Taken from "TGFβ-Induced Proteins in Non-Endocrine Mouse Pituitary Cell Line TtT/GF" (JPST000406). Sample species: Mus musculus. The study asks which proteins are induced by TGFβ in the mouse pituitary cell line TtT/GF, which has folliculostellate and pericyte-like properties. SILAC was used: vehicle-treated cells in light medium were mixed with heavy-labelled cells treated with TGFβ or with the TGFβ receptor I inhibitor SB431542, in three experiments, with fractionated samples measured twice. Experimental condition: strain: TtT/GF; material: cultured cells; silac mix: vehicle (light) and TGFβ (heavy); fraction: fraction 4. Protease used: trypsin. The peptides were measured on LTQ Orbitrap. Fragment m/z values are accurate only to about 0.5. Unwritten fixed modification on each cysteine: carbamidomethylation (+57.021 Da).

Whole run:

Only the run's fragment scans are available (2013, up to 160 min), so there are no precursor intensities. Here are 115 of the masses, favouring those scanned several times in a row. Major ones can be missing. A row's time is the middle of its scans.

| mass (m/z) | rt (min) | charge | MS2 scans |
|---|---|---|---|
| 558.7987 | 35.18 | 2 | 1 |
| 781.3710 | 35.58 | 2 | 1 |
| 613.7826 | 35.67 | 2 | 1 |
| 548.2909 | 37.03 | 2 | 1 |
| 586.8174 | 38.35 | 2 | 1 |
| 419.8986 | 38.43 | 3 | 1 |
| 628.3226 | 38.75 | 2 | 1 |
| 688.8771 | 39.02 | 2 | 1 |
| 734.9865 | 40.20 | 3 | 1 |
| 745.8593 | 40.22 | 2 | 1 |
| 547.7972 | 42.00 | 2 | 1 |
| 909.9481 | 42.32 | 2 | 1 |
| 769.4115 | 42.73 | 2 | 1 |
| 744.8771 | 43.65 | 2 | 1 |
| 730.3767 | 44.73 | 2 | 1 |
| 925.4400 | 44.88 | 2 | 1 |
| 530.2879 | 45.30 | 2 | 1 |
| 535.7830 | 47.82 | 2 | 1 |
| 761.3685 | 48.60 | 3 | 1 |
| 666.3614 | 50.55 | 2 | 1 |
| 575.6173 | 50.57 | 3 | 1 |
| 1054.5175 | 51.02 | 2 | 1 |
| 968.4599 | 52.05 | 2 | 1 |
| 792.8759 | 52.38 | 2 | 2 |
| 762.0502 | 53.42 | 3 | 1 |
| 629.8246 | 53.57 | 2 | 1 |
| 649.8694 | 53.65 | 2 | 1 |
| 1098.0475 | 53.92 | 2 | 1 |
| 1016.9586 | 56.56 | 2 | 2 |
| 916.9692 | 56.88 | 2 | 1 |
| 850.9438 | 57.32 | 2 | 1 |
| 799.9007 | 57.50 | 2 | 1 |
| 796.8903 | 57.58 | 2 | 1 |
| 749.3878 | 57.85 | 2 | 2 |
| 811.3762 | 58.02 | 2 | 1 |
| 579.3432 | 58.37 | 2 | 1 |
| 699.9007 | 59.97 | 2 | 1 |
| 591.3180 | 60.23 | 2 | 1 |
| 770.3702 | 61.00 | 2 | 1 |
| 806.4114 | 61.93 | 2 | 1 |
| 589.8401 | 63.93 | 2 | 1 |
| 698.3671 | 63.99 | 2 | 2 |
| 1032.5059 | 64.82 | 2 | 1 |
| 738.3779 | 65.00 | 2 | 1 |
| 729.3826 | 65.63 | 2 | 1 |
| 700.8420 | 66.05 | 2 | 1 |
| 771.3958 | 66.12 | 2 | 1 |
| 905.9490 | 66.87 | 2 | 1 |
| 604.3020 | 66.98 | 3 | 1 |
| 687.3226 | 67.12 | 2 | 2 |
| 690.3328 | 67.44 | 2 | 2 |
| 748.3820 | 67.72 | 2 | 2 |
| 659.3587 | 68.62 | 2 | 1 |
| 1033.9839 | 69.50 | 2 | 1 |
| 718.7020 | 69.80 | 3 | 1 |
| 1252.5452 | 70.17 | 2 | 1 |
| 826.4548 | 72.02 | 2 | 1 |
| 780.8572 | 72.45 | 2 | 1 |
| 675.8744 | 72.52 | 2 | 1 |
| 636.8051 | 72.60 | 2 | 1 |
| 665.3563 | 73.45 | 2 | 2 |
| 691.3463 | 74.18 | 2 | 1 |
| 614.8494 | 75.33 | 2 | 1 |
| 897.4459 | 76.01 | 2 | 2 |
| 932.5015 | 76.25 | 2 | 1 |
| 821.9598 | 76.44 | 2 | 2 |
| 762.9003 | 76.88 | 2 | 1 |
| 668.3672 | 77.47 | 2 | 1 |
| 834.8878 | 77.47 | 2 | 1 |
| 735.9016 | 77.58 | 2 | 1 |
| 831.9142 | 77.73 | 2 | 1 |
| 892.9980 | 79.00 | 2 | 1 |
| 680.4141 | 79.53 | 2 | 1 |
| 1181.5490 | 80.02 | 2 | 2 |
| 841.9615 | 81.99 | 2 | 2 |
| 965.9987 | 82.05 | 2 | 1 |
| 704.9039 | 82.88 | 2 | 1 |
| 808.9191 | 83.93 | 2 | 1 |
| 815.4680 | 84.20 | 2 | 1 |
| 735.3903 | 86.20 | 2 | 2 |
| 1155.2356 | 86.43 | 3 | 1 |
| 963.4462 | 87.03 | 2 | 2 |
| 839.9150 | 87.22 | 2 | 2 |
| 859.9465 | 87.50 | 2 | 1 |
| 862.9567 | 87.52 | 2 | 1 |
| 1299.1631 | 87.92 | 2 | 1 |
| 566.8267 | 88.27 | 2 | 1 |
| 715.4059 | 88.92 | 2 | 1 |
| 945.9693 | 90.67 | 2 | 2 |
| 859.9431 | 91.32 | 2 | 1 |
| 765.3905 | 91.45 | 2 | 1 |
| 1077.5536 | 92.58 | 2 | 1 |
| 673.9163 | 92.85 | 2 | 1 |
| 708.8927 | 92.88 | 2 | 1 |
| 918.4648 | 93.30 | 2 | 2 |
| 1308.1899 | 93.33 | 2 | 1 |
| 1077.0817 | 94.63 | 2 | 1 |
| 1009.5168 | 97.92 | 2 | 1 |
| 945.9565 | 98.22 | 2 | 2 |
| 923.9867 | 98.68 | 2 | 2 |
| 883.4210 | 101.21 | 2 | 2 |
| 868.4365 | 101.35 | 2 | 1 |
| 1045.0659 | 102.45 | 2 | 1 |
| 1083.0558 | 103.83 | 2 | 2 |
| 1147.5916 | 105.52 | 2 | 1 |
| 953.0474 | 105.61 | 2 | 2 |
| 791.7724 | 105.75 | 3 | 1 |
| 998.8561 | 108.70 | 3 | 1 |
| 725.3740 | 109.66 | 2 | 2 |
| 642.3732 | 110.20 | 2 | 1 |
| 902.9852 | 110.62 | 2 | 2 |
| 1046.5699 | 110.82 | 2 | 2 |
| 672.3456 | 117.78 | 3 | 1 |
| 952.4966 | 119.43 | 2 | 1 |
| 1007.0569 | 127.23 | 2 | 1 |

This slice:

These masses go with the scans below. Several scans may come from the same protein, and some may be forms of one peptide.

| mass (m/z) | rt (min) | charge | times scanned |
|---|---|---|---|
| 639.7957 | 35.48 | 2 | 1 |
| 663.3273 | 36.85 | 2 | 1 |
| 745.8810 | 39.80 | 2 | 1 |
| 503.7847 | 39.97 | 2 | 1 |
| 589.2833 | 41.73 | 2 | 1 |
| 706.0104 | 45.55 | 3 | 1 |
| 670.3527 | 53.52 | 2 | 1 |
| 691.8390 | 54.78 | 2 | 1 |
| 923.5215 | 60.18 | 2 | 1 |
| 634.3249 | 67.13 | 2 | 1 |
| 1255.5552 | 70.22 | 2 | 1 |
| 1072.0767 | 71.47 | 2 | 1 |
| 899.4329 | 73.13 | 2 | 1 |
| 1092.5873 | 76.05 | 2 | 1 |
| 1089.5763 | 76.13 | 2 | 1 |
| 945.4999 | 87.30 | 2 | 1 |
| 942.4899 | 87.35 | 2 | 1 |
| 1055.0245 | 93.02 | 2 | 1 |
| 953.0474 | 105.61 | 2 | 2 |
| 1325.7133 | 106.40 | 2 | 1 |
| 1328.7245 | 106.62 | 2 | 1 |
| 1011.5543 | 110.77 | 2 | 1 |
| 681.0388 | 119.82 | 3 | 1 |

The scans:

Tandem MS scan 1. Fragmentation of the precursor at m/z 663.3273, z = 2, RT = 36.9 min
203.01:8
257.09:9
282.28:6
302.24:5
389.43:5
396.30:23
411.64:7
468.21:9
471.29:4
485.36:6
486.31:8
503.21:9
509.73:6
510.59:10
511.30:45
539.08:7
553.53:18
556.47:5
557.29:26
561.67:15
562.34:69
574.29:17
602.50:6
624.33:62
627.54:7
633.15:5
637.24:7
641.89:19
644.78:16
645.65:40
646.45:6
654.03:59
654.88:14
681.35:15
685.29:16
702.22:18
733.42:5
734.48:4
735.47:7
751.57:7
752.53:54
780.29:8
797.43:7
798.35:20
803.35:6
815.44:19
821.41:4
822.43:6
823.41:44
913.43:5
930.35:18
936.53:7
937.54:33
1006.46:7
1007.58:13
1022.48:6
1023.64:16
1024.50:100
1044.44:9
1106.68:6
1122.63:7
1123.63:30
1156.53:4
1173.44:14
Rank 1: AMVSNAQLDNEK(+6), probability 0.99
Source protein: Leucine-rich repeat flightless-interacting protein 1 (Lrrfip1, Q3UZ39) (or a close relative)
Annotated peaks: 1024.50 [y9] | 562.34 [y10++] | 624.33 [y5] | 654.03 [precursor-H2O++] | 752.53 [y6] | 511.30 [y4] | 823.41 [y7] | 937.54 [y8] | 1123.63 [y10] | 557.29 [b6-NH3] | 396.30 [y3] | 798.35 [b8-NH3] | 815.44 [b8] | 553.53 [y10-H2O++] | 930.35 [b9] | 702.22 [b7] | 574.29 [b6] | 685.29 [b7-NH3] | 1173.44 [b11] | 1007.58 [y9-NH3] | 1044.44 [b10] | 503.21 [b5] | 486.31 [b5-NH3] | 203.01 [b2] | 797.43 [b8-H2O] | 735.47 [y6-NH3] | 1006.46 [y9-H2O] | 485.36 [b5-H2O] | 282.28 [y2] | 302.24 [b3] | 913.43 [b9-NH3] | 1156.53 [b11-NH3]

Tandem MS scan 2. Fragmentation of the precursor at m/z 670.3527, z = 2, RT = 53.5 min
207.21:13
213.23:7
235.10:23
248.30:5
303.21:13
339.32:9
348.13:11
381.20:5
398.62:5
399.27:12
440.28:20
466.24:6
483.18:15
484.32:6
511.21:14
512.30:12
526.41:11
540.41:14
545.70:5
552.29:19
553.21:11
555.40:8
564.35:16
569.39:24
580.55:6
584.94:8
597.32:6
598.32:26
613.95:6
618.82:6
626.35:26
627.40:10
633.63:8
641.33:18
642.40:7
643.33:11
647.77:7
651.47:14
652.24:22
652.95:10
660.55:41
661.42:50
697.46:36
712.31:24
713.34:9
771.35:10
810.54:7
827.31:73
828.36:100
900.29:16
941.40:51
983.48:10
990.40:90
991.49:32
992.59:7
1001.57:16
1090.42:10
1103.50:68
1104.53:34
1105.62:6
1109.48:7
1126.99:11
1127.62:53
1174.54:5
Rank 1: LVGEIMQETGTR(+6), probability 0.99
Source protein: Vigilin (Hdlbp, Q8VDJ3)
Annotated peaks: 828.36 [y7] | 1127.62 [y10] | 941.40 [y8] | 661.42 [precursor-H2O++] | 697.46 [y6] | 569.39 [y5] | 440.28 [y4] | 552.29 [y5-NH3] | 564.35 [y10++] | 1001.57 [b9] | 399.27 [b4] | 643.33 [b6] | 771.35 [b7] | 983.48 [b9-H2O] | 339.32 [y3] | 555.40 [y10-H2O++] | 810.54 [y7-H2O] | 213.23 [b2] | 1109.48 [y10-H2O] | 613.95 [y11++] | 381.20 [b4-H2O]

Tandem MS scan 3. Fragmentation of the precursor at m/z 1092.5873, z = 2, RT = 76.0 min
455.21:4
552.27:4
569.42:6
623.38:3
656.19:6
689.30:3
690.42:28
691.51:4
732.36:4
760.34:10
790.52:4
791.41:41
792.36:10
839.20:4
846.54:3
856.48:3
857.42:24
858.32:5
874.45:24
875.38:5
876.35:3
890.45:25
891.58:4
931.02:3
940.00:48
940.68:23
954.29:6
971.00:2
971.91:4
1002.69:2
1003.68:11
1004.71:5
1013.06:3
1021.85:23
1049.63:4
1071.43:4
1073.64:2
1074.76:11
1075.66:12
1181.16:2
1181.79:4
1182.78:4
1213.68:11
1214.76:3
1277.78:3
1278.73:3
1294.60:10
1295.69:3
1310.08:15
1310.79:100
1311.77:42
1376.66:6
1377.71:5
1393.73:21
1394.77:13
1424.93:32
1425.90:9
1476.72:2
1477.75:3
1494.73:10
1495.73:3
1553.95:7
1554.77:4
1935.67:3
Rank 1: AAYPDLENPPLIVTPSQQPK(+6), probability 0.99
Source protein: Arginine--tRNA ligase, cytoplasmic (Rars1, Q9D0I9)
Annotated peaks: 1310.79 [y12] | 940.00 [y17++] | 1311.77 [y12 iso1] | 791.41 [y7] | 1424.93 [y13] | 690.42 [y6] | 890.45 [y8] | 874.45 [b8] | 857.42 [b8-NH3] | 1021.85 [y18++] | 1393.73 [b13] | 1394.77 [b13 iso1] | 1003.68 [y9] | 1213.68 [y11] | 1294.60 [b12] | 760.34 [b7] | 792.36 [y7 iso1] | 1494.73 [b14] | 1425.90 [y13 iso1] | 1553.95 [y14] | 954.29 [b9-NH3] | 1376.66 [b13-NH3] | 1004.71 [y9 iso1] | 858.32 [b8-NH3 iso1] | 1377.71 [b13-NH3 iso1] | 875.38 [b8 iso1] | 1554.77 [y14 iso1] | 732.36 [a7] | 691.51 [y6 iso1] | 1295.69 [b12 iso1] | 856.48 [b8-H2O] | 931.02 [y17-H2O++] | 1495.73 [b14 iso1] | 1214.76 [y11 iso1] | 1477.75 [b14-NH3] | 1476.72 [b14-H2O]

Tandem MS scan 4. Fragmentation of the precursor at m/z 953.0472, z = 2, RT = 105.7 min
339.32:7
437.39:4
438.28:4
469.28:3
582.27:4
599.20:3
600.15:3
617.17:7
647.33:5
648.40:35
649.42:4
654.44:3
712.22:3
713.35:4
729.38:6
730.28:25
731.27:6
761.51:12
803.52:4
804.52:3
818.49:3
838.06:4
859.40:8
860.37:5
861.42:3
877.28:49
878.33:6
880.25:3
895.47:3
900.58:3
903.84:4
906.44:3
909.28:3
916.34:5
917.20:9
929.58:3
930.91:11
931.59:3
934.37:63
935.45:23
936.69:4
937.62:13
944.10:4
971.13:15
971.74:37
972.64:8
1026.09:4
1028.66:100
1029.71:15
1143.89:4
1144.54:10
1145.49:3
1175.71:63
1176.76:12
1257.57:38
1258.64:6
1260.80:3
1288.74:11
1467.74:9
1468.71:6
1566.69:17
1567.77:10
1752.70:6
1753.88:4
Rank 1: VMQEEIFGPILPIVSVK(+6), probability 0.99
Source protein: Aldehyde dehydrogenase family 3 member A2 (Aldh3a2, P47740)
Annotated peaks: 1028.66 [y10] | 1175.71 [y11] | 934.37 [b8] | 877.28 [b7] | 1257.57 [b11] | 971.74 [y9] | 648.40 [y6] | 730.28 [b6] | 935.45 [b8 iso1] | 1566.69 [b14] | 1029.71 [y10 iso1] | 1176.76 [y11 iso1] | 761.51 [y7] | 1288.74 [y12] | 1144.54 [b10] | 1567.77 [b14 iso1] | 1467.74 [b13] | 859.40 [b7-H2O] | 972.64 [y9 iso1] | 339.32 [y3] | 617.17 [b5] | 1258.64 [b11 iso1] | 878.33 [b7 iso1] | 731.27 [b6 iso1] | 1468.71 [b13 iso1] | 916.34 [b8-H2O] | 713.35 [b6-NH3] | 438.28 [y4] | 649.42 [y6 iso1] | 838.06 [y15++] | 944.10 [precursor-H2O++] | 712.22 [b6-H2O] | 600.15 [b5-NH3] | 599.20 [b5-H2O] | 906.44 [a8] | 1145.49 [b10 iso1]

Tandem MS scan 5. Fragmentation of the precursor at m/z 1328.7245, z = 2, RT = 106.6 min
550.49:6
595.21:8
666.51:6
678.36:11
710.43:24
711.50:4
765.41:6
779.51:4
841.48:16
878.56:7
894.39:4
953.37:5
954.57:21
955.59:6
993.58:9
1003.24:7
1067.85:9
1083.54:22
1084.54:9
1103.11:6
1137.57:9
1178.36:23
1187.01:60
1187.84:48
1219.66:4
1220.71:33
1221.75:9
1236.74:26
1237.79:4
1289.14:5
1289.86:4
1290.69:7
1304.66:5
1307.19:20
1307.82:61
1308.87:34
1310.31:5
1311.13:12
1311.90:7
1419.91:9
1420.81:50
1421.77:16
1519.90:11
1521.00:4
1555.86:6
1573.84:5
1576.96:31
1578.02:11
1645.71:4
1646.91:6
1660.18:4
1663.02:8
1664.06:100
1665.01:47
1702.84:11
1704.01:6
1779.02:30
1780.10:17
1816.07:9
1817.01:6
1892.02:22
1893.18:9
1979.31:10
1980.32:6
Rank 1: ALVPAAELLDSGVISHELYQQLQR(+6), probability 0.99
Source protein: Plectin (Plec, Q9QXS1)
Annotated peaks: 1664.06 [y14] | 1307.82 [y10] | 1187.01 [y21++] | 1420.81 [y11] | 1665.01 [y14 iso1] | 1308.87 [y10 iso1] | 1220.71 [y9] | 1576.96 [y13] | 1779.02 [y15] | 1236.74 [b13] | 1178.36 [y21-H2O++] | 1892.02 [y16] | 1083.54 [y8] | 954.57 [y7] | 1780.10 [y15 iso1] | 1421.77 [y11 iso1] | 841.48 [y6] | 1702.84 [b17] | 678.36 [y5] | 1519.90 [y12] | 1578.02 [y13 iso1] | 1979.31 [b19] | 1137.57 [b12] | 1084.54 [y8 iso1] | 1221.75 [y9 iso1] | 1816.07 [b18] | 993.58 [b10] | 1067.85 [y18++] | 1893.18 [y16 iso1] | 1003.24 [y17++] | 878.56 [b9] | 1290.69 [y10-NH3] | 1103.11 [y19++] | 1555.86 [b16-H2O] | 765.41 [b8] | 1817.01 [b18 iso1] | 550.49 [y4] | 1704.01 [b17 iso1] | 955.59 [y7 iso1] | 1980.32 [b19 iso1] | 1646.91 [y14-NH3] | 1573.84 [b16] | 1289.86 [y10-H2O] | 1219.66 [b13-NH3] | 1521.00 [y12 iso1] | 1237.79 [b13 iso1]

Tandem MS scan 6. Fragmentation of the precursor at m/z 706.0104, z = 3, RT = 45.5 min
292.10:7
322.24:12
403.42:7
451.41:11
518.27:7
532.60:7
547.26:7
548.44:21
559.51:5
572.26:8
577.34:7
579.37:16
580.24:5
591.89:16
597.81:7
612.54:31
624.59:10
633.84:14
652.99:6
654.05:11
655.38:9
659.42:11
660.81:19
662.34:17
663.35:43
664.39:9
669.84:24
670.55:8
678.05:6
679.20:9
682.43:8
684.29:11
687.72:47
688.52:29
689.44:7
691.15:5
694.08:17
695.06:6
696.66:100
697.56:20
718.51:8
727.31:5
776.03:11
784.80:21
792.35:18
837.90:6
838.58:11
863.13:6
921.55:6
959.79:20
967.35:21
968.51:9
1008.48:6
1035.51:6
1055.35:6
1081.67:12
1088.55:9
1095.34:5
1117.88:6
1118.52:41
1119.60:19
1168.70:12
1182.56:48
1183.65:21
Rank 1: ILHVNGFNGEGGEEDPQAAR(+6), probability 0.90
Source protein: Guanine nucleotide-binding protein G(s) subunit alpha isoforms XLas (Gnas, Q6R0H7)
Annotated peaks: 663.35 [y6] | 784.80 [b15++] | 548.44 [y5] | 792.35 [y7] | 1081.67 [b10] | 451.41 [y4] | 776.03 [b15-H2O++] | 654.05 [b13-H2O++] | 659.42 [y13-H2O++] | 664.39 [y6 iso1] | 718.51 [b14-H2O++] | 518.27 [y10++] | 577.34 [b5] | 1035.51 [y10] | 921.55 [y8] | 727.31 [b14++] | 559.51 [b5-H2O]

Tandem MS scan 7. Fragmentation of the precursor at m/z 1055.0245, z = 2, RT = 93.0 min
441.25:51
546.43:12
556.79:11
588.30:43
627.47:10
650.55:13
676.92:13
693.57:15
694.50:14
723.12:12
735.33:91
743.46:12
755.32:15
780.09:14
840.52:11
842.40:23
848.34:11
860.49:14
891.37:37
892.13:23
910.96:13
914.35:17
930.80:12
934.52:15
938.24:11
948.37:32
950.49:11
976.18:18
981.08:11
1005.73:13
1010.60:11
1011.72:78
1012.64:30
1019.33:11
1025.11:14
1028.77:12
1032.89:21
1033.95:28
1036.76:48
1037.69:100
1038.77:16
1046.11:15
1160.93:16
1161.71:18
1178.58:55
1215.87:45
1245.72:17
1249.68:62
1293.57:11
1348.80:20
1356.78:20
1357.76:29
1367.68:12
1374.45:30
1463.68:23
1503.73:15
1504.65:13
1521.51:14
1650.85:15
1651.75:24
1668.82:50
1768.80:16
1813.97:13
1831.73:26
Rank 1: QLVSSMDVAETNVFFYPR(+6), probability 0.99
Source protein: SEC24 homolog C, COPII coat complex component (Sec24c, G3X972)
Annotated peaks: 735.33 [y5] | 1249.68 [y10] | 1178.58 [y9] | 441.25 [y3] | 1668.82 [b15] | 588.30 [y4] | 948.37 [y7] | 1831.73 [b16] | 1651.75 [b15-NH3] | 1463.68 [y12] | 842.40 [b8-H2O] | 1348.80 [y11] | 914.35 [b9-NH3] | 1768.80 [y15] | 1650.85 [b15-H2O] | 1046.11 [precursor-H2O++] | 934.52 [y16++] | 1503.73 [b14-H2O] | 860.49 [b8] | 743.46 [b7-H2O]

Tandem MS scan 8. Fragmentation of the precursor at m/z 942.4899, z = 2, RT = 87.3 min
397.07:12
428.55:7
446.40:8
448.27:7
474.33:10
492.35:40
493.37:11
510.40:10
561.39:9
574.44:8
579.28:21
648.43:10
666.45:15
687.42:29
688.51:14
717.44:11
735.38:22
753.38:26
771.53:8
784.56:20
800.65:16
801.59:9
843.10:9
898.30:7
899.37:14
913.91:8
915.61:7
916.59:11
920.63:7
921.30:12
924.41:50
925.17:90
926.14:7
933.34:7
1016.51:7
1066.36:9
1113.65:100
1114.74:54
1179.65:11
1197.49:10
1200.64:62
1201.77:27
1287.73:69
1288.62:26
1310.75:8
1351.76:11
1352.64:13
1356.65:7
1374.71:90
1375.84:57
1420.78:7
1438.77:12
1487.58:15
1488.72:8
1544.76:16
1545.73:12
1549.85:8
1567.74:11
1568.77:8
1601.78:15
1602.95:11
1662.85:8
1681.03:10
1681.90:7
Rank 1: GPGAGGLSSSPSEILQELGK, probability 0.99
Source protein: Glutaminase kidney isoform, mitochondrial (Gls, D3Z7P3)
Annotated peaks: 1113.65 [y10] | 1374.71 [y13] | 1287.73 [y12] | 1200.64 [y11] | 1375.84 [y13 iso1] | 1114.74 [y10 iso1] | 492.35 [b7-H2O] | 687.42 [y6] | 1201.77 [y11 iso1] | 1288.62 [y12 iso1] | 753.38 [b10-H2O] | 735.38 [y14-H2O++] | 579.28 [b8-H2O] | 1544.76 [y15] | 666.45 [b9-H2O] | 1601.78 [y16] | 688.51 [y6 iso1] | 397.07 [b6] | 1438.77 [b16] | 1545.73 [y15 iso1] | 1567.74 [b17] | 1179.65 [b14-H2O] | 493.37 [b7-H2O iso1] | 1602.95 [y16 iso1] | 1197.49 [b14] | 510.40 [b7] | 1662.85 [b18-H2O] | 913.91 [y19++] | 771.53 [b10] | 446.40 [y4] | 574.44 [y5] | 1568.77 [b17 iso1] | 1310.75 [b15] | 933.34 [precursor-H2O++] | 1420.78 [b16-H2O] | 1016.51 [y9] | 1356.65 [y13-H2O]

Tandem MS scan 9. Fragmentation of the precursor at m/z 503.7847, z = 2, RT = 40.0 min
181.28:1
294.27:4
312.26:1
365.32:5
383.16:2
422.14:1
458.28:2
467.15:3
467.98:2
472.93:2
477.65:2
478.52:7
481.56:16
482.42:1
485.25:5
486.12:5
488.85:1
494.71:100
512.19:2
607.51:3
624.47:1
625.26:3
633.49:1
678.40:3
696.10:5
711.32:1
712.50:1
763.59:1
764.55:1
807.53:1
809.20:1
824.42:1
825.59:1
Rank 1: QAEAELALR(+6), probability 0.99
Source protein: Plectin (Plec, Q9QXS1)
Annotated peaks: 494.71 [precursor-H2O++] | 478.52 [y4] | 365.32 [y3] | 294.27 [y2] | 625.26 [b6-NH3] | 607.51 [y5] | 678.40 [y6] | 512.19 [b5-NH3]

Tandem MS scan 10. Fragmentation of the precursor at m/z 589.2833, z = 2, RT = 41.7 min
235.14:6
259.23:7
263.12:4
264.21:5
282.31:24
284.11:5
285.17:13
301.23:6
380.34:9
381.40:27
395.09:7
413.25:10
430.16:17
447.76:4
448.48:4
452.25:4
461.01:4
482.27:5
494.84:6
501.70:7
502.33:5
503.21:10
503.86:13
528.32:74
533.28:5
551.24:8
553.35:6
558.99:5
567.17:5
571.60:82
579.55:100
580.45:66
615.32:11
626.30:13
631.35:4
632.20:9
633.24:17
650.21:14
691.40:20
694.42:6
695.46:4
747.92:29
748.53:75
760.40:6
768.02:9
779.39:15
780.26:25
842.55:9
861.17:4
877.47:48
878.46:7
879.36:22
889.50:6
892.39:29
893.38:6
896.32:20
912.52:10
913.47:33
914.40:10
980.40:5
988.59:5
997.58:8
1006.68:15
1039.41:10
Rank 1: GNEEGYFVTR(+6), probability 0.99
Source protein: Fibulin-2 (Fbln2, P37889)
Annotated peaks: 748.53 [y6] | 528.32 [y4] | 877.47 [y7] | 381.40 [y3] | 780.26 [b7-NH3] | 282.31 [y2] | 879.36 [b8-NH3] | 691.40 [y5] | 896.32 [b8] | 430.16 [b4] | 633.24 [b6-NH3] | 779.39 [b7-H2O] | 1006.68 [y8] | 650.21 [b6] | 503.86 [y8++] | 413.25 [b4-NH3] | 632.20 [b6-H2O] | 997.58 [b9] | 301.23 [b3] | 284.11 [b3-NH3] | 980.40 [b9-NH3] | 988.59 [y8-H2O] | 264.21 [y2-H2O]

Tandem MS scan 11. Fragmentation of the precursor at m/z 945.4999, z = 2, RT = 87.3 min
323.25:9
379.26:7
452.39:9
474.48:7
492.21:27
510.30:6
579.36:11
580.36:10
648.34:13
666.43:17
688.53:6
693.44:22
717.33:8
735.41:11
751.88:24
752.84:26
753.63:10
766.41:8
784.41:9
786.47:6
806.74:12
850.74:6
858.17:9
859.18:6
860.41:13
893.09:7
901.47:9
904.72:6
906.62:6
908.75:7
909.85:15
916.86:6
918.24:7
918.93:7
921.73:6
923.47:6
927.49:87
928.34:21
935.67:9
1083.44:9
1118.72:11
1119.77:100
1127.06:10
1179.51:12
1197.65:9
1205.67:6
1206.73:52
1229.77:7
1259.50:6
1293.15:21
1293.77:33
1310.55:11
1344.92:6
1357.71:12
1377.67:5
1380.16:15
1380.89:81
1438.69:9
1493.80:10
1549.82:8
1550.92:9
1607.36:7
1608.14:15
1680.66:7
Against scan 8, the neutral mass is about 6.02 Da heavier. Recurring here: scan 8's b7, b14, b15 and b16. Moved by the same mass: scan 8's y4 to 452.39, y6 to 693.44, y10 to 1119.77, y11 to 1206.73, y12 to 1293.77.
Rank 1: GPGAGGLSSSPSEILQELGK(+6), probability 0.99
Source protein: Glutaminase kidney isoform, mitochondrial (Gls, D3Z7P3)
Annotated peaks: 1119.77 [y10] | 927.49 [a12] | 1380.89 [y13] | 1206.73 [y11] | 1293.77 [y12] | 492.21 [b7-H2O] | 693.44 [y6] | 666.43 [b9-H2O] | 1608.14 [y16] | 1179.51 [b14-H2O] | 806.74 [y7] | 1310.55 [b15] | 579.36 [b8-H2O] | 1493.80 [y14] | 323.25 [y3] | 1550.92 [y15] | 935.67 [y8] | 452.39 [y4] | 1197.65 [b14] | 1438.69 [b16] | 1549.82 [b17-H2O] | 379.26 [b6-H2O] | 1680.66 [b18] | 510.30 [b7]

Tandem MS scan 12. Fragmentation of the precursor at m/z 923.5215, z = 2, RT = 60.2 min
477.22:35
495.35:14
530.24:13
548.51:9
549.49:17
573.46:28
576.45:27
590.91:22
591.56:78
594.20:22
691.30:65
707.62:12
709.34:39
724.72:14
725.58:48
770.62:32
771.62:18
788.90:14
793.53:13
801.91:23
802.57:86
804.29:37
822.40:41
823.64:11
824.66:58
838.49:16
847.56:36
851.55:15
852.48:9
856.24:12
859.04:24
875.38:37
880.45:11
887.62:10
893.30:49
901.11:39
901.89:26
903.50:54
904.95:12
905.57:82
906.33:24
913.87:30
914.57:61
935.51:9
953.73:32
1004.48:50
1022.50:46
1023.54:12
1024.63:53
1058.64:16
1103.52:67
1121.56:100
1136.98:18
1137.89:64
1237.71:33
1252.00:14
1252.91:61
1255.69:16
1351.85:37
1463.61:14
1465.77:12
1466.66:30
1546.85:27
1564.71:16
Rank 1: ELHDVDLAEVK(+6)PLVEK(+6), probability 0.99
Source protein: Protein NDRG1 (Ndrg1, Q62433)
Annotated peaks: 1121.56 [b10] | 802.57 [y14++] | 591.56 [y5] | 1103.52 [b10-H2O] | 691.30 [b6-H2O] | 1137.89 [y10] | 1252.91 [y11] | 914.57 [precursor-H2O++] | 824.66 [y7] | 1024.63 [y9] | 1004.48 [b9-H2O] | 725.58 [y6] | 1022.50 [b9] | 822.40 [b7] | 709.34 [b6] | 1351.85 [y12] | 847.56 [b15++] | 477.22 [b4-H2O or y8++] | 1237.71 [b11-H2O] | 953.73 [y8] | 573.46 [y5-H2O] | 576.45 [b5-H2O] | 1546.85 [b14-H2O] | 859.04 [y15++] | 594.20 [b5] | 1255.69 [b11] | 495.35 [b4] | 1023.54 [b9 iso1] | 1465.77 [b13]

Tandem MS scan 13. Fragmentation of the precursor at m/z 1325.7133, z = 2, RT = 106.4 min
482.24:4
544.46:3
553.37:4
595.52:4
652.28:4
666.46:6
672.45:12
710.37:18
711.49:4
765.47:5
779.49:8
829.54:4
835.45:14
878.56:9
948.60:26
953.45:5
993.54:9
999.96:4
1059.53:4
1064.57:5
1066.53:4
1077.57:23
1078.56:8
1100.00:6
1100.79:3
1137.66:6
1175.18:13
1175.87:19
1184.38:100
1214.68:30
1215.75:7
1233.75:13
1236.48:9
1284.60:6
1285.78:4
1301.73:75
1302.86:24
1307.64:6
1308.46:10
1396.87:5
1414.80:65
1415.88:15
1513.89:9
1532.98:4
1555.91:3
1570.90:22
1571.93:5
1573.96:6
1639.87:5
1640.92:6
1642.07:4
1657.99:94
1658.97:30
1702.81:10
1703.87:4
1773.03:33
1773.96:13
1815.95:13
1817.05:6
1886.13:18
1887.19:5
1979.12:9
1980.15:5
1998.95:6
Compared with scan 5, this peptide measures about 6.02 Da lighter. Shared peaks include that scan's b9, b10, b12, b13, b16, b17, b18 and b19. Moved by the same mass: that scan's y4 to 544.46, y5 to 672.45, y6 to 835.45, y7 to 948.60, y8 to 1077.57.
Rank 1: ALVPAAELLDSGVISHELYQQLQR, probability 0.99
Source protein: Plectin (Plec, Q9QXS1)
Annotated peaks: 1184.38 [y21++] | 1657.99 [y14] | 1301.73 [y10] | 1414.80 [y11] | 1773.03 [y15] | 1214.68 [y9] | 1658.97 [y14 iso1] | 948.60 [y7] | 1302.86 [y10 iso1] | 1077.57 [y8] | 1570.90 [y13] | 1886.13 [y16] | 1415.88 [y11 iso1] | 835.45 [y6] | 1233.75 [y22++] | 1773.96 [y15 iso1] | 1815.95 [b18] | 672.45 [y5] | 1702.81 [b17] | 1979.12 [b19] | 1236.48 [b13] | 1513.89 [y12] | 878.56 [b9] | 993.54 [b10] | 1078.56 [y8 iso1] | 1215.75 [y9 iso1] | 1817.05 [b18 iso1] | 1137.66 [b12] | 1640.92 [y14-NH3] | 1998.95 [y17] | 1284.60 [y10-NH3] | 1573.96 [b16] | 1980.15 [b19 iso1] | 1571.93 [y13 iso1] | 1639.87 [y14-H2O] | 1887.19 [y16 iso1] | 1064.57 [y18++] | 765.47 [b8] | 1396.87 [y11-H2O] | 1703.87 [b17 iso1] | 1285.78 [y10-NH3 iso1] | 829.54 [y14++] | 652.28 [b7] | 1059.53 [y8-H2O] | 1642.07 [y14-NH3 iso1] | 1555.91 [b16-H2O] | 544.46 [y4]

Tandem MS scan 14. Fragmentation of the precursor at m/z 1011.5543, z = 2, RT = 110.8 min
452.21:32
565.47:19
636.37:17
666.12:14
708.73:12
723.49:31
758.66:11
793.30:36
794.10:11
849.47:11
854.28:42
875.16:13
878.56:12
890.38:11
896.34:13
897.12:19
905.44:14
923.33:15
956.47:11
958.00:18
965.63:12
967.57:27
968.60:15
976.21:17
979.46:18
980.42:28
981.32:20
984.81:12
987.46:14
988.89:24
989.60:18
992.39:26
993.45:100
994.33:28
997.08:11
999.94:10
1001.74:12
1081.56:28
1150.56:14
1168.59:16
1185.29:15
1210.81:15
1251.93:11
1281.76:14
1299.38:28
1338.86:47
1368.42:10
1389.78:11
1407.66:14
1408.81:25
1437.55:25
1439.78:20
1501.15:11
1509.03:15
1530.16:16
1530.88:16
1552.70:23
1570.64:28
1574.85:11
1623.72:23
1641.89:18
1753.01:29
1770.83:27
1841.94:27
Rank 1: VLTVTAVQENLMSALAEAR(+6), probability 0.99
Source protein: Trifunctional purine biosynthetic protein adenosine-3 (Gart, Q64737)
Annotated peaks: 1338.86 [y12] | 854.28 [y8] | 452.21 [y4] | 723.49 [y7] | 1753.01 [b17-H2O] | 1570.64 [b15] | 1081.56 [y10] | 1770.83 [b17] | 967.57 [y9] | 1841.94 [b18] | 1437.55 [y13] | 1552.70 [b15-H2O] | 1623.72 [b16-H2O] | 1439.78 [b14-H2O] | 565.47 [y5] | 1641.89 [b16] | 636.37 [y6] | 1168.59 [b11] | 968.60 [y9 iso1] | 1210.81 [y11] | 1281.76 [b12-H2O] | 1150.56 [b11-H2O] | 905.44 [y17++]

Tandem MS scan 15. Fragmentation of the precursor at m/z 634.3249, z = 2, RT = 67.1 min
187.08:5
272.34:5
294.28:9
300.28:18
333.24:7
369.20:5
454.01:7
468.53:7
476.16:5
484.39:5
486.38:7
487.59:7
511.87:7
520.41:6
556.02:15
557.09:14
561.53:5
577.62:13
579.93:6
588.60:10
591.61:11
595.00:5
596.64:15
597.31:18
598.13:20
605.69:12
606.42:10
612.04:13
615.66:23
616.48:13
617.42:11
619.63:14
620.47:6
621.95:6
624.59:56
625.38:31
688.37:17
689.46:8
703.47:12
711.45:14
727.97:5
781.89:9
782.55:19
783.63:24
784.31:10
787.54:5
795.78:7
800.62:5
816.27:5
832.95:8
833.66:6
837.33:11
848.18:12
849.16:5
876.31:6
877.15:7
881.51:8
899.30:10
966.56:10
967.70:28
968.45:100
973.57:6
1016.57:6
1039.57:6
Rank 1: LWWADQVSEK(+6), probability 0.99
Source protein: Prolow-density lipoprotein receptor-related protein 1 (Lrp1, Q91ZX7)
Annotated peaks: 968.45 [y8] | 782.55 [y7] | 300.28 [b2] | 596.64 [y5] | 711.45 [y6] | 881.51 [b7-H2O] | 486.38 [b3] | 272.34 [a2] | 369.20 [y3] | 800.62 [b6]

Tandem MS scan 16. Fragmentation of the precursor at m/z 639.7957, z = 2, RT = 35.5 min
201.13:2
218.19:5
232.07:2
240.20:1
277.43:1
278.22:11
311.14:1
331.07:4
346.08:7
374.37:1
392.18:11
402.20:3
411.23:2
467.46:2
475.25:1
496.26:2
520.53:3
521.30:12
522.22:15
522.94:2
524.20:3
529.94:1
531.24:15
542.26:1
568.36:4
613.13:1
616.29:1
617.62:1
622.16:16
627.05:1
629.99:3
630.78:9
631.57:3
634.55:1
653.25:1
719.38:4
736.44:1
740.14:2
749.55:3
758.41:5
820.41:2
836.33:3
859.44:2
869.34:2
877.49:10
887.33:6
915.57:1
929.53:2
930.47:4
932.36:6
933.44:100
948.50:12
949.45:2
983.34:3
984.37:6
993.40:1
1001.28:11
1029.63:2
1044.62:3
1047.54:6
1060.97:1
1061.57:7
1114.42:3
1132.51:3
Rank 1: GCQPSDIENPR(+6), probability 0.99
Source protein: Integrin beta-1 (Itgb1, P09055)
Annotated peaks: 933.44 [y8] | 522.22 [y9-H2O++] | 531.24 [y9++] | 521.30 [y4] | 278.22 [y2] | 392.18 [y3] | 1001.28 [b9] | 630.78 [precursor-H2O++] | 1061.57 [y9] | 346.08 [b3] | 887.33 [b8] | 984.37 [b9-NH3] | 758.41 [b7] | 218.19 [b2] | 749.55 [y6] | 1044.62 [y9-NH3] | 836.33 [y7] | 983.34 [b9-H2O] | 869.34 [b8-H2O]

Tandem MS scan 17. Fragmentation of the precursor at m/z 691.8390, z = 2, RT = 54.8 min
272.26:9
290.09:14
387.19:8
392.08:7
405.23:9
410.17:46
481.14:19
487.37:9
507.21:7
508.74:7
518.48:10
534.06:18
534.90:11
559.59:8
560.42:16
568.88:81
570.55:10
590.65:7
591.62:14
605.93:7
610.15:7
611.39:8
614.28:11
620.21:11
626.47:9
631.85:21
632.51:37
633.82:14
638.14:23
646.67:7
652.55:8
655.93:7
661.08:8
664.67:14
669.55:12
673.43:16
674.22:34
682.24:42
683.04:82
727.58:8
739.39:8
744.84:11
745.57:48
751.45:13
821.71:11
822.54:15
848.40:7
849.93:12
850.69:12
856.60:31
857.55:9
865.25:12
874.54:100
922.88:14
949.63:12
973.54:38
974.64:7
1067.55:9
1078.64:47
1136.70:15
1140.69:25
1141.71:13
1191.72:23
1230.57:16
Rank 1: MDYVEINIDHK(+6), probability 0.99
Source protein: Vigilin (Hdlbp, Q8VDJ3)
Annotated peaks: 874.54 [y7] | 683.04 [precursor-H2O++] | 568.88 [y9++] | 745.57 [y6] | 410.17 [b3] | 973.54 [y8] | 632.51 [y5] | 638.14 [b5] | 481.14 [a4] | 1230.57 [b10] | 1136.70 [y9] | 290.09 [y2] | 751.45 [b6] | 865.25 [b7] | 614.28 [y5-H2O] | 620.21 [b5-H2O] | 518.48 [y4] | 626.47 [y10++] | 487.37 [y8++] | 405.23 [y3] | 272.26 [y2-H2O] | 387.19 [y3-H2O] | 610.15 [a5] | 974.64 [y8 iso1] | 848.40 [b7-NH3] | 392.08 [b3-H2O]

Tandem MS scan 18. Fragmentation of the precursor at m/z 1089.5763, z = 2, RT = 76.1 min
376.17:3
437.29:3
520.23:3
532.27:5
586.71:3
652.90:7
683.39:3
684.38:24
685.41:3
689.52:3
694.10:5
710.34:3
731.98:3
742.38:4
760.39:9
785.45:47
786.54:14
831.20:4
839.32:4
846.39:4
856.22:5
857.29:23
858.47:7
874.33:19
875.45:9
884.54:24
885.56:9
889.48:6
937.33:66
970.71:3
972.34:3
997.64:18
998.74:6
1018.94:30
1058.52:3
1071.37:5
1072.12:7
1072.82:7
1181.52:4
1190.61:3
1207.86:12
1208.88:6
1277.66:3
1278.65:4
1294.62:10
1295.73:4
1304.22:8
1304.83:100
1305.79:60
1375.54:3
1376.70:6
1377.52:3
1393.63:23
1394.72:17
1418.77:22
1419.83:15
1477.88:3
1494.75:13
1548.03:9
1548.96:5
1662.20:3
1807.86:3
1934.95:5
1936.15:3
Against scan 3, this peptide measures about 6.02 Da lighter. Recurring here: scan 3's b7, b8, b12, b13 and b14. Shifted by that mass: scan 3's y6 to 684.38, y7 to 785.45, y8 to 884.54, y9 to 997.64, y11 to 1207.86.
Rank 1: AAYPDLENPPLIVTPSQQPK, probability 0.99
Source protein: Arginine--tRNA ligase, cytoplasmic (Rars1, Q9D0I9)
Annotated peaks: 1304.83 [y12] | 937.33 [y17++] | 1305.79 [y12 iso1] | 785.45 [y7] | 1018.94 [y18++] | 884.54 [y8] | 684.38 [y6] | 1393.63 [b13] | 857.29 [b8-NH3] | 1418.77 [y13] | 874.33 [b8] | 997.64 [y9] | 1394.72 [b13 iso1] | 1419.83 [y13 iso1] | 786.54 [y7 iso1] | 1494.75 [b14] | 1207.86 [y11] | 1294.62 [b12] | 1548.03 [y14] | 885.56 [y8 iso1] | 760.39 [b7] | 875.45 [b8 iso1] | 858.47 [b8-NH3 iso1] | 652.90 [y12++] | 1208.88 [y11 iso1] | 1376.70 [b13-NH3] | 998.74 [y9 iso1] | 1934.95 [b18] | 856.22 [b8-H2O] | 1548.96 [y14 iso1] | 1181.52 [b11] | 1295.73 [b12 iso1] | 742.38 [b7-H2O] | 831.20 [y15++] | 846.39 [a8] | 1277.66 [b12-NH3] | 1477.88 [b14-NH3] | 1377.52 [b13-NH3 iso1] | 1190.61 [y11-NH3] | 685.41 [y6 iso1]

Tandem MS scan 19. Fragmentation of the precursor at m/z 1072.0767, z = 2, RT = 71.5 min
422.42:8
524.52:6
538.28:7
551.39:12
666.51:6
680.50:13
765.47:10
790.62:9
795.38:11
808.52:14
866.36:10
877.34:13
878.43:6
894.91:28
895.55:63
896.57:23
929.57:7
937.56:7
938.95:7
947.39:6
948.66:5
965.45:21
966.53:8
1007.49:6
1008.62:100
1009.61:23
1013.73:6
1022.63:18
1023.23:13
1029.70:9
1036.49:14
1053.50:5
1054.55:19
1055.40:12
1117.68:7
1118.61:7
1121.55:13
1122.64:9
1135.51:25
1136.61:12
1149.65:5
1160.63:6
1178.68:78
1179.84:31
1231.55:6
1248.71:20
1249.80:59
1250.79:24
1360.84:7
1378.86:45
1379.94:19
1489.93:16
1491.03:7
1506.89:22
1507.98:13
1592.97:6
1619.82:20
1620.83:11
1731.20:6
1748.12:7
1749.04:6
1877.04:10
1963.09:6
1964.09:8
Rank 1: VPAQQLQEAGILSQEELQR(+6), probability 0.99
Source protein: Plectin (Plec, Q9QXS1)
Annotated peaks: 1008.62 [y8] | 1178.68 [y10] | 895.55 [y7] | 1249.80 [y11] | 1378.86 [y12] | 1179.84 [y10 iso1] | 1250.79 [y11 iso1] | 896.57 [y7 iso1] | 1009.61 [y8 iso1] | 1506.89 [y13] | 1248.71 [b12] | 1619.82 [y14] | 1379.94 [y12 iso1] | 1022.63 [b10] | 1489.93 [y13-NH3] | 808.52 [y6] | 680.50 [y5] | 1507.98 [y13 iso1] | 551.39 [y4] | 1620.83 [y14 iso1] | 765.47 [b7] | 1964.09 [b18 iso1] | 422.42 [y3] | 929.57 [y16-H2O++] | 1748.12 [y15] | 1491.03 [y13-NH3 iso1] | 937.56 [a9] | 1118.61 [b11-NH3] | 1117.68 [b11-H2O] | 1360.84 [y12-H2O] | 1963.09 [b18] | 1592.97 [b15] | 524.52 [b5] | 1013.73 [y18-H2O++] | 1160.63 [y10-H2O] | 1749.04 [y15 iso1] | 948.66 [b9-NH3]

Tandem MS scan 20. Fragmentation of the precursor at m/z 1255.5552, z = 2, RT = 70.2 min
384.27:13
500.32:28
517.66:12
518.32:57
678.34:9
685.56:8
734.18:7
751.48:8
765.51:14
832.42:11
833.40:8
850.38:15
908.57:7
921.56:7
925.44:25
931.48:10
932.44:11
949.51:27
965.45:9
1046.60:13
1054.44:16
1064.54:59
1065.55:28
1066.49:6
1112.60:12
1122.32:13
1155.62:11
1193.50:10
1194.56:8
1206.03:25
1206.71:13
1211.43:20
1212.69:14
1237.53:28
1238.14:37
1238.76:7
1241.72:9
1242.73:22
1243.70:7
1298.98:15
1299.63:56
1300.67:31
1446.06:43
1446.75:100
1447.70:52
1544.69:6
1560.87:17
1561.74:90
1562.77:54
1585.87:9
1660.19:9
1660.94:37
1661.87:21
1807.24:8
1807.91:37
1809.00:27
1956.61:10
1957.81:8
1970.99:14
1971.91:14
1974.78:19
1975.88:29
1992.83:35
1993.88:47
Rank 1: VPAGQSYFVDFGSTECSCPPGGGK(+6), probability 0.99
Source protein: Fibulin-2 (Fbln2, P37889)
Annotated peaks: 1446.75 [y14] | 1561.74 [y15] | 1064.54 [b10] | 518.32 [y6] | 1299.63 [y13] | 1562.77 [y15 iso1] | 1447.70 [y14 iso1] | 1993.88 [b18 iso1] | 1807.91 [y17] | 1660.94 [y16] | 1992.83 [b18] | 1300.67 [y13 iso1] | 1975.88 [b18-NH3] | 1065.55 [b10 iso1] | 500.32 [y6-H2O] | 949.51 [b9] | 1809.00 [y17 iso1] | 1206.03 [y23++] | 925.44 [y9] | 1242.73 [y12] | 1661.87 [y16 iso1] | 1974.78 [b18-H2O] | 1054.44 [y10] | 850.38 [b8] | 765.51 [y8] | 1971.91 [y18 iso1] | 1970.99 [y18] | 1046.60 [b10-H2O] | 1122.32 [y21++] | 1155.62 [y11] | 832.42 [b8-H2O] | 932.44 [b9-NH3] | 931.48 [b9-H2O] | 1193.50 [b11-H2O] | 678.34 [y7] | 1585.87 [b15] | 685.56 [b7-H2O] | 921.56 [a9] | 908.57 [y9-NH3] | 1243.70 [y12 iso1] | 1544.69 [y15-NH3]

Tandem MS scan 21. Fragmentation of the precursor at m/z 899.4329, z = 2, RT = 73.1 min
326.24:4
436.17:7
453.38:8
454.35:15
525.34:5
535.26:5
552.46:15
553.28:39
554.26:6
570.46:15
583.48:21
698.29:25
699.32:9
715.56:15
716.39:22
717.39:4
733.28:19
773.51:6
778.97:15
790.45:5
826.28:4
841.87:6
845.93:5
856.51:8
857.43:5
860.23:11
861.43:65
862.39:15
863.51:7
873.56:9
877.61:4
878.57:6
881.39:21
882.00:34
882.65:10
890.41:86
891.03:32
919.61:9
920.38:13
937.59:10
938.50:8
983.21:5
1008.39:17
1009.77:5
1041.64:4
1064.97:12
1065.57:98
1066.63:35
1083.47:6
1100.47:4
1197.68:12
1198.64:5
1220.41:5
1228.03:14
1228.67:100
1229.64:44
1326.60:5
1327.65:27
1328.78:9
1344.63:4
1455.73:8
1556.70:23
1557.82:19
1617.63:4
Rank 1: QITQVYGFYDECLR(+6), probability 0.99
Source protein: Serine/threonine-protein phosphatase 2A catalytic subunit alpha isoform (Ppp2ca, P63330) (or a close relative)
Annotated peaks: 1228.67 [y9] | 1065.57 [y8] | 890.41 [precursor-H2O++] | 861.43 [y6] | 1229.64 [y9 iso1] | 553.28 [b5-NH3] | 1066.63 [y8 iso1] | 1327.65 [y10] | 698.29 [y5] | 1556.70 [y12] | 716.39 [b6-NH3] | 583.48 [y4] | 733.28 [b6] | 1557.82 [y12 iso1] | 1008.39 [y7] | 862.39 [y6 iso1] | 715.56 [b6-H2O] | 454.35 [y3 or b4-NH3] | 778.97 [y12++] | 570.46 [b5] | 552.46 [b5-H2O] | 920.38 [b8-NH3] | 1197.68 [b10-H2O] | 937.59 [b8] | 919.61 [b8-H2O] | 699.32 [y5 iso1] | 1328.78 [y10 iso1] | 1455.73 [y11] | 453.38 [b4-H2O] | 938.50 [b8 iso1] | 436.17 [y3-H2O] | 1083.47 [b9-NH3] | 773.51 [b7-NH3] | 554.26 [b5-NH3 iso1] | 1326.60 [b11-H2O] | 790.45 [b7] | 717.39 [b6-NH3 iso1] | 1617.63 [b13] | 326.24 [b3-NH3] | 1100.47 [b9] | 1344.63 [b11]

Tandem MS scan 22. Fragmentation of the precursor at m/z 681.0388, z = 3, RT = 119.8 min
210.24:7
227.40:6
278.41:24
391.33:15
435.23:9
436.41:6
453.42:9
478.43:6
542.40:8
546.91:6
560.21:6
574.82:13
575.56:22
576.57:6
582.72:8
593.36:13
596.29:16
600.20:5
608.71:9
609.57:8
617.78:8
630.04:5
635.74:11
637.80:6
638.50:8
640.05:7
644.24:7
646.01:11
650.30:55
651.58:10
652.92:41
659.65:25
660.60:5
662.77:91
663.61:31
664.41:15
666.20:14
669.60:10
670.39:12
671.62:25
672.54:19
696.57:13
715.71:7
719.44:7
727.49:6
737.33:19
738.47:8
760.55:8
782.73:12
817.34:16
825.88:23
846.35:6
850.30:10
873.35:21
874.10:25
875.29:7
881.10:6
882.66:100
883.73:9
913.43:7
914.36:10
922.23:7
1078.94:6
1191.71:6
Rank 1: DGHNLISLLEVLSGDSLPR(+6), probability 0.99
Source protein: Plectin (Plec, Q9QXS1)
Annotated peaks: 882.66 [b17++] | 650.30 [y6 or b6] | 652.92 [y12++ or b12++] | 825.88 [b16++] | 737.33 [y7 or b7] | 596.29 [y11++ or b11++] | 391.33 [y3] | 696.57 [y13++ or b13++] | 593.36 [y5] | 782.73 [b15++] | 850.30 [b8 or y8] | 478.43 [y4] | 546.91 [b10++]

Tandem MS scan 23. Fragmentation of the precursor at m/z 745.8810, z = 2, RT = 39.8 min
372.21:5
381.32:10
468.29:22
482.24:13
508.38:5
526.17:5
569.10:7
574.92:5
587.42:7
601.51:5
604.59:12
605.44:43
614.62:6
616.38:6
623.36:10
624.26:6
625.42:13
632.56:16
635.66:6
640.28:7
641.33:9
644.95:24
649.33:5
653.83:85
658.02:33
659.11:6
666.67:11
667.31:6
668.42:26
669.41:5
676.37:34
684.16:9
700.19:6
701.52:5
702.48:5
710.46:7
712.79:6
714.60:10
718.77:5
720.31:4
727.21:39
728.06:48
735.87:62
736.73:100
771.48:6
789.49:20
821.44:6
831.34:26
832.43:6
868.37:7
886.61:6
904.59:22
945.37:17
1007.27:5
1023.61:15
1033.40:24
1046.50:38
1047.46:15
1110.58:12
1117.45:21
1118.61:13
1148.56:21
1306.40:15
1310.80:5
Rank 1: AIGTDEDLAHSSIR(+6), probability 0.99
Source protein: Cysteine desulfurase (Nfs1, Q9Z1J3)
Annotated peaks: 736.73 [precursor-H2O++] | 653.83 [y12++] | 605.44 [y5] | 676.37 [y6] | 644.95 [y12-H2O++] | 1033.40 [y9] | 468.29 [y4] | 904.59 [y8] | 1148.56 [y10] | 789.49 [y7] | 1306.40 [y12] | 1023.61 [b10] | 625.42 [y11++] | 1110.58 [b11] | 381.32 [y3] | 684.16 [b7-H2O] | 868.37 [b9-H2O] | 710.46 [y13++] | 771.48 [y7-H2O] | 1310.80 [b13] | 574.92 [y10++]

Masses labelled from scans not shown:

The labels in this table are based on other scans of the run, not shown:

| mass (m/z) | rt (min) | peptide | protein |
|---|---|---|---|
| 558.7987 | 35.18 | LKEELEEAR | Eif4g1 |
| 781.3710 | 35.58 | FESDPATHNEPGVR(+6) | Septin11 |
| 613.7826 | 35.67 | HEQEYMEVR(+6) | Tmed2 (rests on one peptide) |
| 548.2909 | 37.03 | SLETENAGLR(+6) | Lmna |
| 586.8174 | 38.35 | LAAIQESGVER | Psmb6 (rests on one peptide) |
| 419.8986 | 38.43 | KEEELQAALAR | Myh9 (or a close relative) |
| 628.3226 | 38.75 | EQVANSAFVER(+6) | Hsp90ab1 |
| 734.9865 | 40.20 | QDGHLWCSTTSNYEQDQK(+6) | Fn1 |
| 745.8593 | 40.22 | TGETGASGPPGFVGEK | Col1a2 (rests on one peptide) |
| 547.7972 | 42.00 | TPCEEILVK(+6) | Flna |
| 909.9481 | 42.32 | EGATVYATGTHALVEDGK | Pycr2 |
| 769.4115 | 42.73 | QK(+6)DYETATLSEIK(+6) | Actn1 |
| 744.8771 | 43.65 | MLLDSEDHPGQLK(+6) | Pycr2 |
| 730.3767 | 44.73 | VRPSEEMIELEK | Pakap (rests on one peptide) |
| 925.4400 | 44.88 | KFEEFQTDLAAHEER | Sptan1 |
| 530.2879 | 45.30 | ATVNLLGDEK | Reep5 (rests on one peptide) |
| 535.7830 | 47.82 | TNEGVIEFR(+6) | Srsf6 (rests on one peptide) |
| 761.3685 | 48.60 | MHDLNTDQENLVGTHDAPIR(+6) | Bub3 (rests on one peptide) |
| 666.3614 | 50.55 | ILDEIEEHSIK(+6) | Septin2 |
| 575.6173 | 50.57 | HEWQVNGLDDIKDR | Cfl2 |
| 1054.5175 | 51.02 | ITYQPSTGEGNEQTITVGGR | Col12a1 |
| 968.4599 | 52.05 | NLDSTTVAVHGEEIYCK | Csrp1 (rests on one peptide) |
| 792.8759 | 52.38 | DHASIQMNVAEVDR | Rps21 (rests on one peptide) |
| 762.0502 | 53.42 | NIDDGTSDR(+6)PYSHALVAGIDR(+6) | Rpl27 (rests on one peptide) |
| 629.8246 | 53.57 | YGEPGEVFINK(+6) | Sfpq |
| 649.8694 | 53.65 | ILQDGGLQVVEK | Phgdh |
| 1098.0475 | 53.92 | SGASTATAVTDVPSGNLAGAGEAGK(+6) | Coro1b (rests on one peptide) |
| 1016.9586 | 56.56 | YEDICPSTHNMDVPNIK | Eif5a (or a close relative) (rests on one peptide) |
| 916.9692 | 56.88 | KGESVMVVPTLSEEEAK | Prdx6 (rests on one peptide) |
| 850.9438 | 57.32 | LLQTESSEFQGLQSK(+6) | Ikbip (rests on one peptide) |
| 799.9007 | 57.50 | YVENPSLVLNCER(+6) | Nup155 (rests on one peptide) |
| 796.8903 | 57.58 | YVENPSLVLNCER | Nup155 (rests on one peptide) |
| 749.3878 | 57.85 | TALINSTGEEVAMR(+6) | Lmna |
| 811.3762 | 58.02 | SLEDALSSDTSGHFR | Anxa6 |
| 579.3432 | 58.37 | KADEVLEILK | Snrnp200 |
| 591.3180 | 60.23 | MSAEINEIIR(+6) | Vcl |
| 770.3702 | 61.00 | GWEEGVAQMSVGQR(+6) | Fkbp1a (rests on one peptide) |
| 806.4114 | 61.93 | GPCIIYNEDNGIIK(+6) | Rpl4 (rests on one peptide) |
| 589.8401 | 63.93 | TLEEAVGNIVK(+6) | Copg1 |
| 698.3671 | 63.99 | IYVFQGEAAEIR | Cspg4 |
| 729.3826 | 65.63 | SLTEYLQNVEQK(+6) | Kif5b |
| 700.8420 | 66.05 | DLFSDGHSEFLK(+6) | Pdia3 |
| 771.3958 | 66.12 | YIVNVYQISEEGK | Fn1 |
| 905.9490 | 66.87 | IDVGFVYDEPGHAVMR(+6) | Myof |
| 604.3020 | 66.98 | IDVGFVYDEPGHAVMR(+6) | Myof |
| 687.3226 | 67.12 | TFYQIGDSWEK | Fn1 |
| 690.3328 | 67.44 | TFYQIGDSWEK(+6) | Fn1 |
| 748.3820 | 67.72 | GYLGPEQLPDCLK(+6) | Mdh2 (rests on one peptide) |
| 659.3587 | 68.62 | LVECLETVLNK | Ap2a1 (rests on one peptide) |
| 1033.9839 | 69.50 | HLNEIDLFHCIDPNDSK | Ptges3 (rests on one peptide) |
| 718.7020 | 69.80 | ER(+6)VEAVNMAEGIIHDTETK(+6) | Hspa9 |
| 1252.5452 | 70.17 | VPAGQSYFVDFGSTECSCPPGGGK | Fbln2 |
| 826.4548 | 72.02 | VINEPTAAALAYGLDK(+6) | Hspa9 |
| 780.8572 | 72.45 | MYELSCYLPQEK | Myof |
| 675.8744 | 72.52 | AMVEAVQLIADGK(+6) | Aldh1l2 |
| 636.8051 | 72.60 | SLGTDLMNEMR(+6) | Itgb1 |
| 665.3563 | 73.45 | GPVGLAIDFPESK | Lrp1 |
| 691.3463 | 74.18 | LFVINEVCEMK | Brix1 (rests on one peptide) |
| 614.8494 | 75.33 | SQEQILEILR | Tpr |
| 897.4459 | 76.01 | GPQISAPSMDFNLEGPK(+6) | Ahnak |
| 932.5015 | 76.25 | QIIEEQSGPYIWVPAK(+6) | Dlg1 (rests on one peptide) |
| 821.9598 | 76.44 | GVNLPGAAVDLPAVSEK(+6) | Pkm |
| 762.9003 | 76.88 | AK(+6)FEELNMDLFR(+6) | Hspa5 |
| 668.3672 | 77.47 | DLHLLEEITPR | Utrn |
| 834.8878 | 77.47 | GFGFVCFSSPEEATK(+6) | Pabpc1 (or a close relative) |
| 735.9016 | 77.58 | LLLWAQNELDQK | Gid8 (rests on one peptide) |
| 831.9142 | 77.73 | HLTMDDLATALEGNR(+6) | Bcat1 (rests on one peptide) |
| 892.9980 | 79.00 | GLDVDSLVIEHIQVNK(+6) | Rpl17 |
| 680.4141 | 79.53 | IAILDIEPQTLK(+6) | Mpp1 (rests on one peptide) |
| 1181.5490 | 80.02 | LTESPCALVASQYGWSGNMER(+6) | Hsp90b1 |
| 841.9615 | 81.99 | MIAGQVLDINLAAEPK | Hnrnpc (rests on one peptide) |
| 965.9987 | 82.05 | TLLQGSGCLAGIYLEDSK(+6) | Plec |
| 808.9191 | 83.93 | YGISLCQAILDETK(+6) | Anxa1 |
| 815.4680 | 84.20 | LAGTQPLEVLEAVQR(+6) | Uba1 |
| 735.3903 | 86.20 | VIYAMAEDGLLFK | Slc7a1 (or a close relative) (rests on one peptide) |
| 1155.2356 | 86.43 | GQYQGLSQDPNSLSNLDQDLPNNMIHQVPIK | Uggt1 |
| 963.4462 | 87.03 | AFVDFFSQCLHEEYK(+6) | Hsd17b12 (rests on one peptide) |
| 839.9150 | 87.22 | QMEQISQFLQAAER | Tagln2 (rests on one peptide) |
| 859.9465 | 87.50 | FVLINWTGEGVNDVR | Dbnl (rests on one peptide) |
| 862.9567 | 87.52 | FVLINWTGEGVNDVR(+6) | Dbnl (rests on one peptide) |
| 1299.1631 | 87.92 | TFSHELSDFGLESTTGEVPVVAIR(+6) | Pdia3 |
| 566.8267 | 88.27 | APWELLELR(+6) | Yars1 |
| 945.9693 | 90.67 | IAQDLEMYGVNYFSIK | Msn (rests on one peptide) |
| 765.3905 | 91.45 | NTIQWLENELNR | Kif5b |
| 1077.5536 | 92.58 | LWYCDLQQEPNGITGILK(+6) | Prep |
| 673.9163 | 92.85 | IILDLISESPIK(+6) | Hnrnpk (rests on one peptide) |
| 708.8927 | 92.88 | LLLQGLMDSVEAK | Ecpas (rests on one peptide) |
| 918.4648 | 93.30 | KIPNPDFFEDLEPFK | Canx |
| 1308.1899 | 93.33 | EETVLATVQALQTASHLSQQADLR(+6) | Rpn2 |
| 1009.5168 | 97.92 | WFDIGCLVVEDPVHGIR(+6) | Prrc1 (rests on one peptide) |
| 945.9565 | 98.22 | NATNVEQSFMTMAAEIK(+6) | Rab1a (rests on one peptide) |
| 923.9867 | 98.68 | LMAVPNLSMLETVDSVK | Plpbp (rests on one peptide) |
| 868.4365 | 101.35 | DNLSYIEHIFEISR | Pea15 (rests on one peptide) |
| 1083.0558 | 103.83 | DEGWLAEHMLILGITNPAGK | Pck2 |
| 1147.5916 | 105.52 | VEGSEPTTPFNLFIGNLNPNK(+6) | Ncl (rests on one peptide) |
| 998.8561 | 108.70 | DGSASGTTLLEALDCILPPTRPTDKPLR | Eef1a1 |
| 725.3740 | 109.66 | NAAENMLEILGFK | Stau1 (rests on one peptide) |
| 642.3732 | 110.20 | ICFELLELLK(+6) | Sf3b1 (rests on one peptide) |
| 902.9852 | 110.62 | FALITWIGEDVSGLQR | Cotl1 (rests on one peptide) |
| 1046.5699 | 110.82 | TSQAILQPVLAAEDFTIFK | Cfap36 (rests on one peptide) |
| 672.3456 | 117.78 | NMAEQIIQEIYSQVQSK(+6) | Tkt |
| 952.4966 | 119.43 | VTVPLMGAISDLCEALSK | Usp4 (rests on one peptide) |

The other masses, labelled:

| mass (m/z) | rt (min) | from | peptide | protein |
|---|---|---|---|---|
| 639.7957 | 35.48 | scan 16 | GCQPSDIENPR(+6) | Itgb1 |
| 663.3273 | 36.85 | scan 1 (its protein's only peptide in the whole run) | AMVSNAQLDNEK(+6) | Lrrfip1 (or a close relative) (rests on one peptide) |
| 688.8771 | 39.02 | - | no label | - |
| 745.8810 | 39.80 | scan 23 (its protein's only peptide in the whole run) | AIGTDEDLAHSSIR(+6) | Nfs1 (rests on one peptide) |
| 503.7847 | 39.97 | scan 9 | QAEAELALR(+6) | Plec |
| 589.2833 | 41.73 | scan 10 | GNEEGYFVTR(+6) | Fbln2 |
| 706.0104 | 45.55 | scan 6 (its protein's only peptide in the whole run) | ILHVNGFNGEGGEEDPQAAR(+6) | Gnas (rests on one peptide) |
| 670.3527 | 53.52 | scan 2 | LVGEIMQETGTR(+6) | Hdlbp |
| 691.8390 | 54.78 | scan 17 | MDYVEINIDHK(+6) | Hdlbp |
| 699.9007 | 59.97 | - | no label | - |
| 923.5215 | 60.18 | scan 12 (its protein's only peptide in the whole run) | ELHDVDLAEVK(+6)PLVEK(+6) | Ndrg1 (rests on one peptide) |
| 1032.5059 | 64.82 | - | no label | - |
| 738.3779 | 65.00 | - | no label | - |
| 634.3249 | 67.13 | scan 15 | LWWADQVSEK(+6) | Lrp1 |
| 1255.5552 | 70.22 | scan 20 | VPAGQSYFVDFGSTECSCPPGGGK(+6) | Fbln2 |
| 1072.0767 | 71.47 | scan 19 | VPAQQLQEAGILSQEELQR(+6) | Plec |
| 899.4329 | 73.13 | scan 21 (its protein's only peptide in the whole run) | QITQVYGFYDECLR(+6) | Ppp2ca (or a close relative) (rests on one peptide) |
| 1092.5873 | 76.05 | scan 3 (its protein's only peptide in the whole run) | AAYPDLENPPLIVTPSQQPK(+6) | Rars1 (rests on one peptide) |
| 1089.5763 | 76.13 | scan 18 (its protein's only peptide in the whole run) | AAYPDLENPPLIVTPSQQPK | Rars1 (rests on one peptide) |
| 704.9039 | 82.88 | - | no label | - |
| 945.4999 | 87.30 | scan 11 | GPGAGGLSSSPSEILQELGK(+6) | Gls |
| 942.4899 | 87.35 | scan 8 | GPGAGGLSSSPSEILQELGK | Gls |
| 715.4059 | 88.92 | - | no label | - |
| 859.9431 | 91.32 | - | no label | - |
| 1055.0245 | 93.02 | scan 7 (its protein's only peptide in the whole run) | QLVSSMDVAETNVFFYPR(+6) | Sec24c (rests on one peptide) |
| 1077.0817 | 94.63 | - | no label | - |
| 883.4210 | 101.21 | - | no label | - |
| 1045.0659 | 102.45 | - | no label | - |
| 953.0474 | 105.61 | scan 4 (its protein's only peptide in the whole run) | VMQEEIFGPILPIVSVK(+6) | Aldh3a2 (rests on one peptide) |
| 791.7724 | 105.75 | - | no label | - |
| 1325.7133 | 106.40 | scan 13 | ALVPAAELLDSGVISHELYQQLQR | Plec |
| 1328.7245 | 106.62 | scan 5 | ALVPAAELLDSGVISHELYQQLQR(+6) | Plec |
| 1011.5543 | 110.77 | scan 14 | VLTVTAVQENLMSALAEAR(+6) | Gart |
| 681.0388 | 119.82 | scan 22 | DGHNLISLLEVLSGDSLPR(+6) | Plec |
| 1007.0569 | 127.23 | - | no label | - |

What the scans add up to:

- Scans 2 and 17: 2 peptides of Vigilin (Hdlbp, Q8VDJ3). These scans cover residues 244-255 and 435-445 of its 1268 residues.
- Scans 5, 9, 13, 19 and 22: 4 peptides of Plectin (Plec, Q9QXS1). These scans cover residues 220-238, 1657-1665, 2797-2815 and 3123-3146 of its 4691 residues.
- Scans 10 and 20: 2 peptides of Fibulin-2 (Fbln2, P37889). These scans cover residues 82-105 and 1161-1170 of its 1221 residues.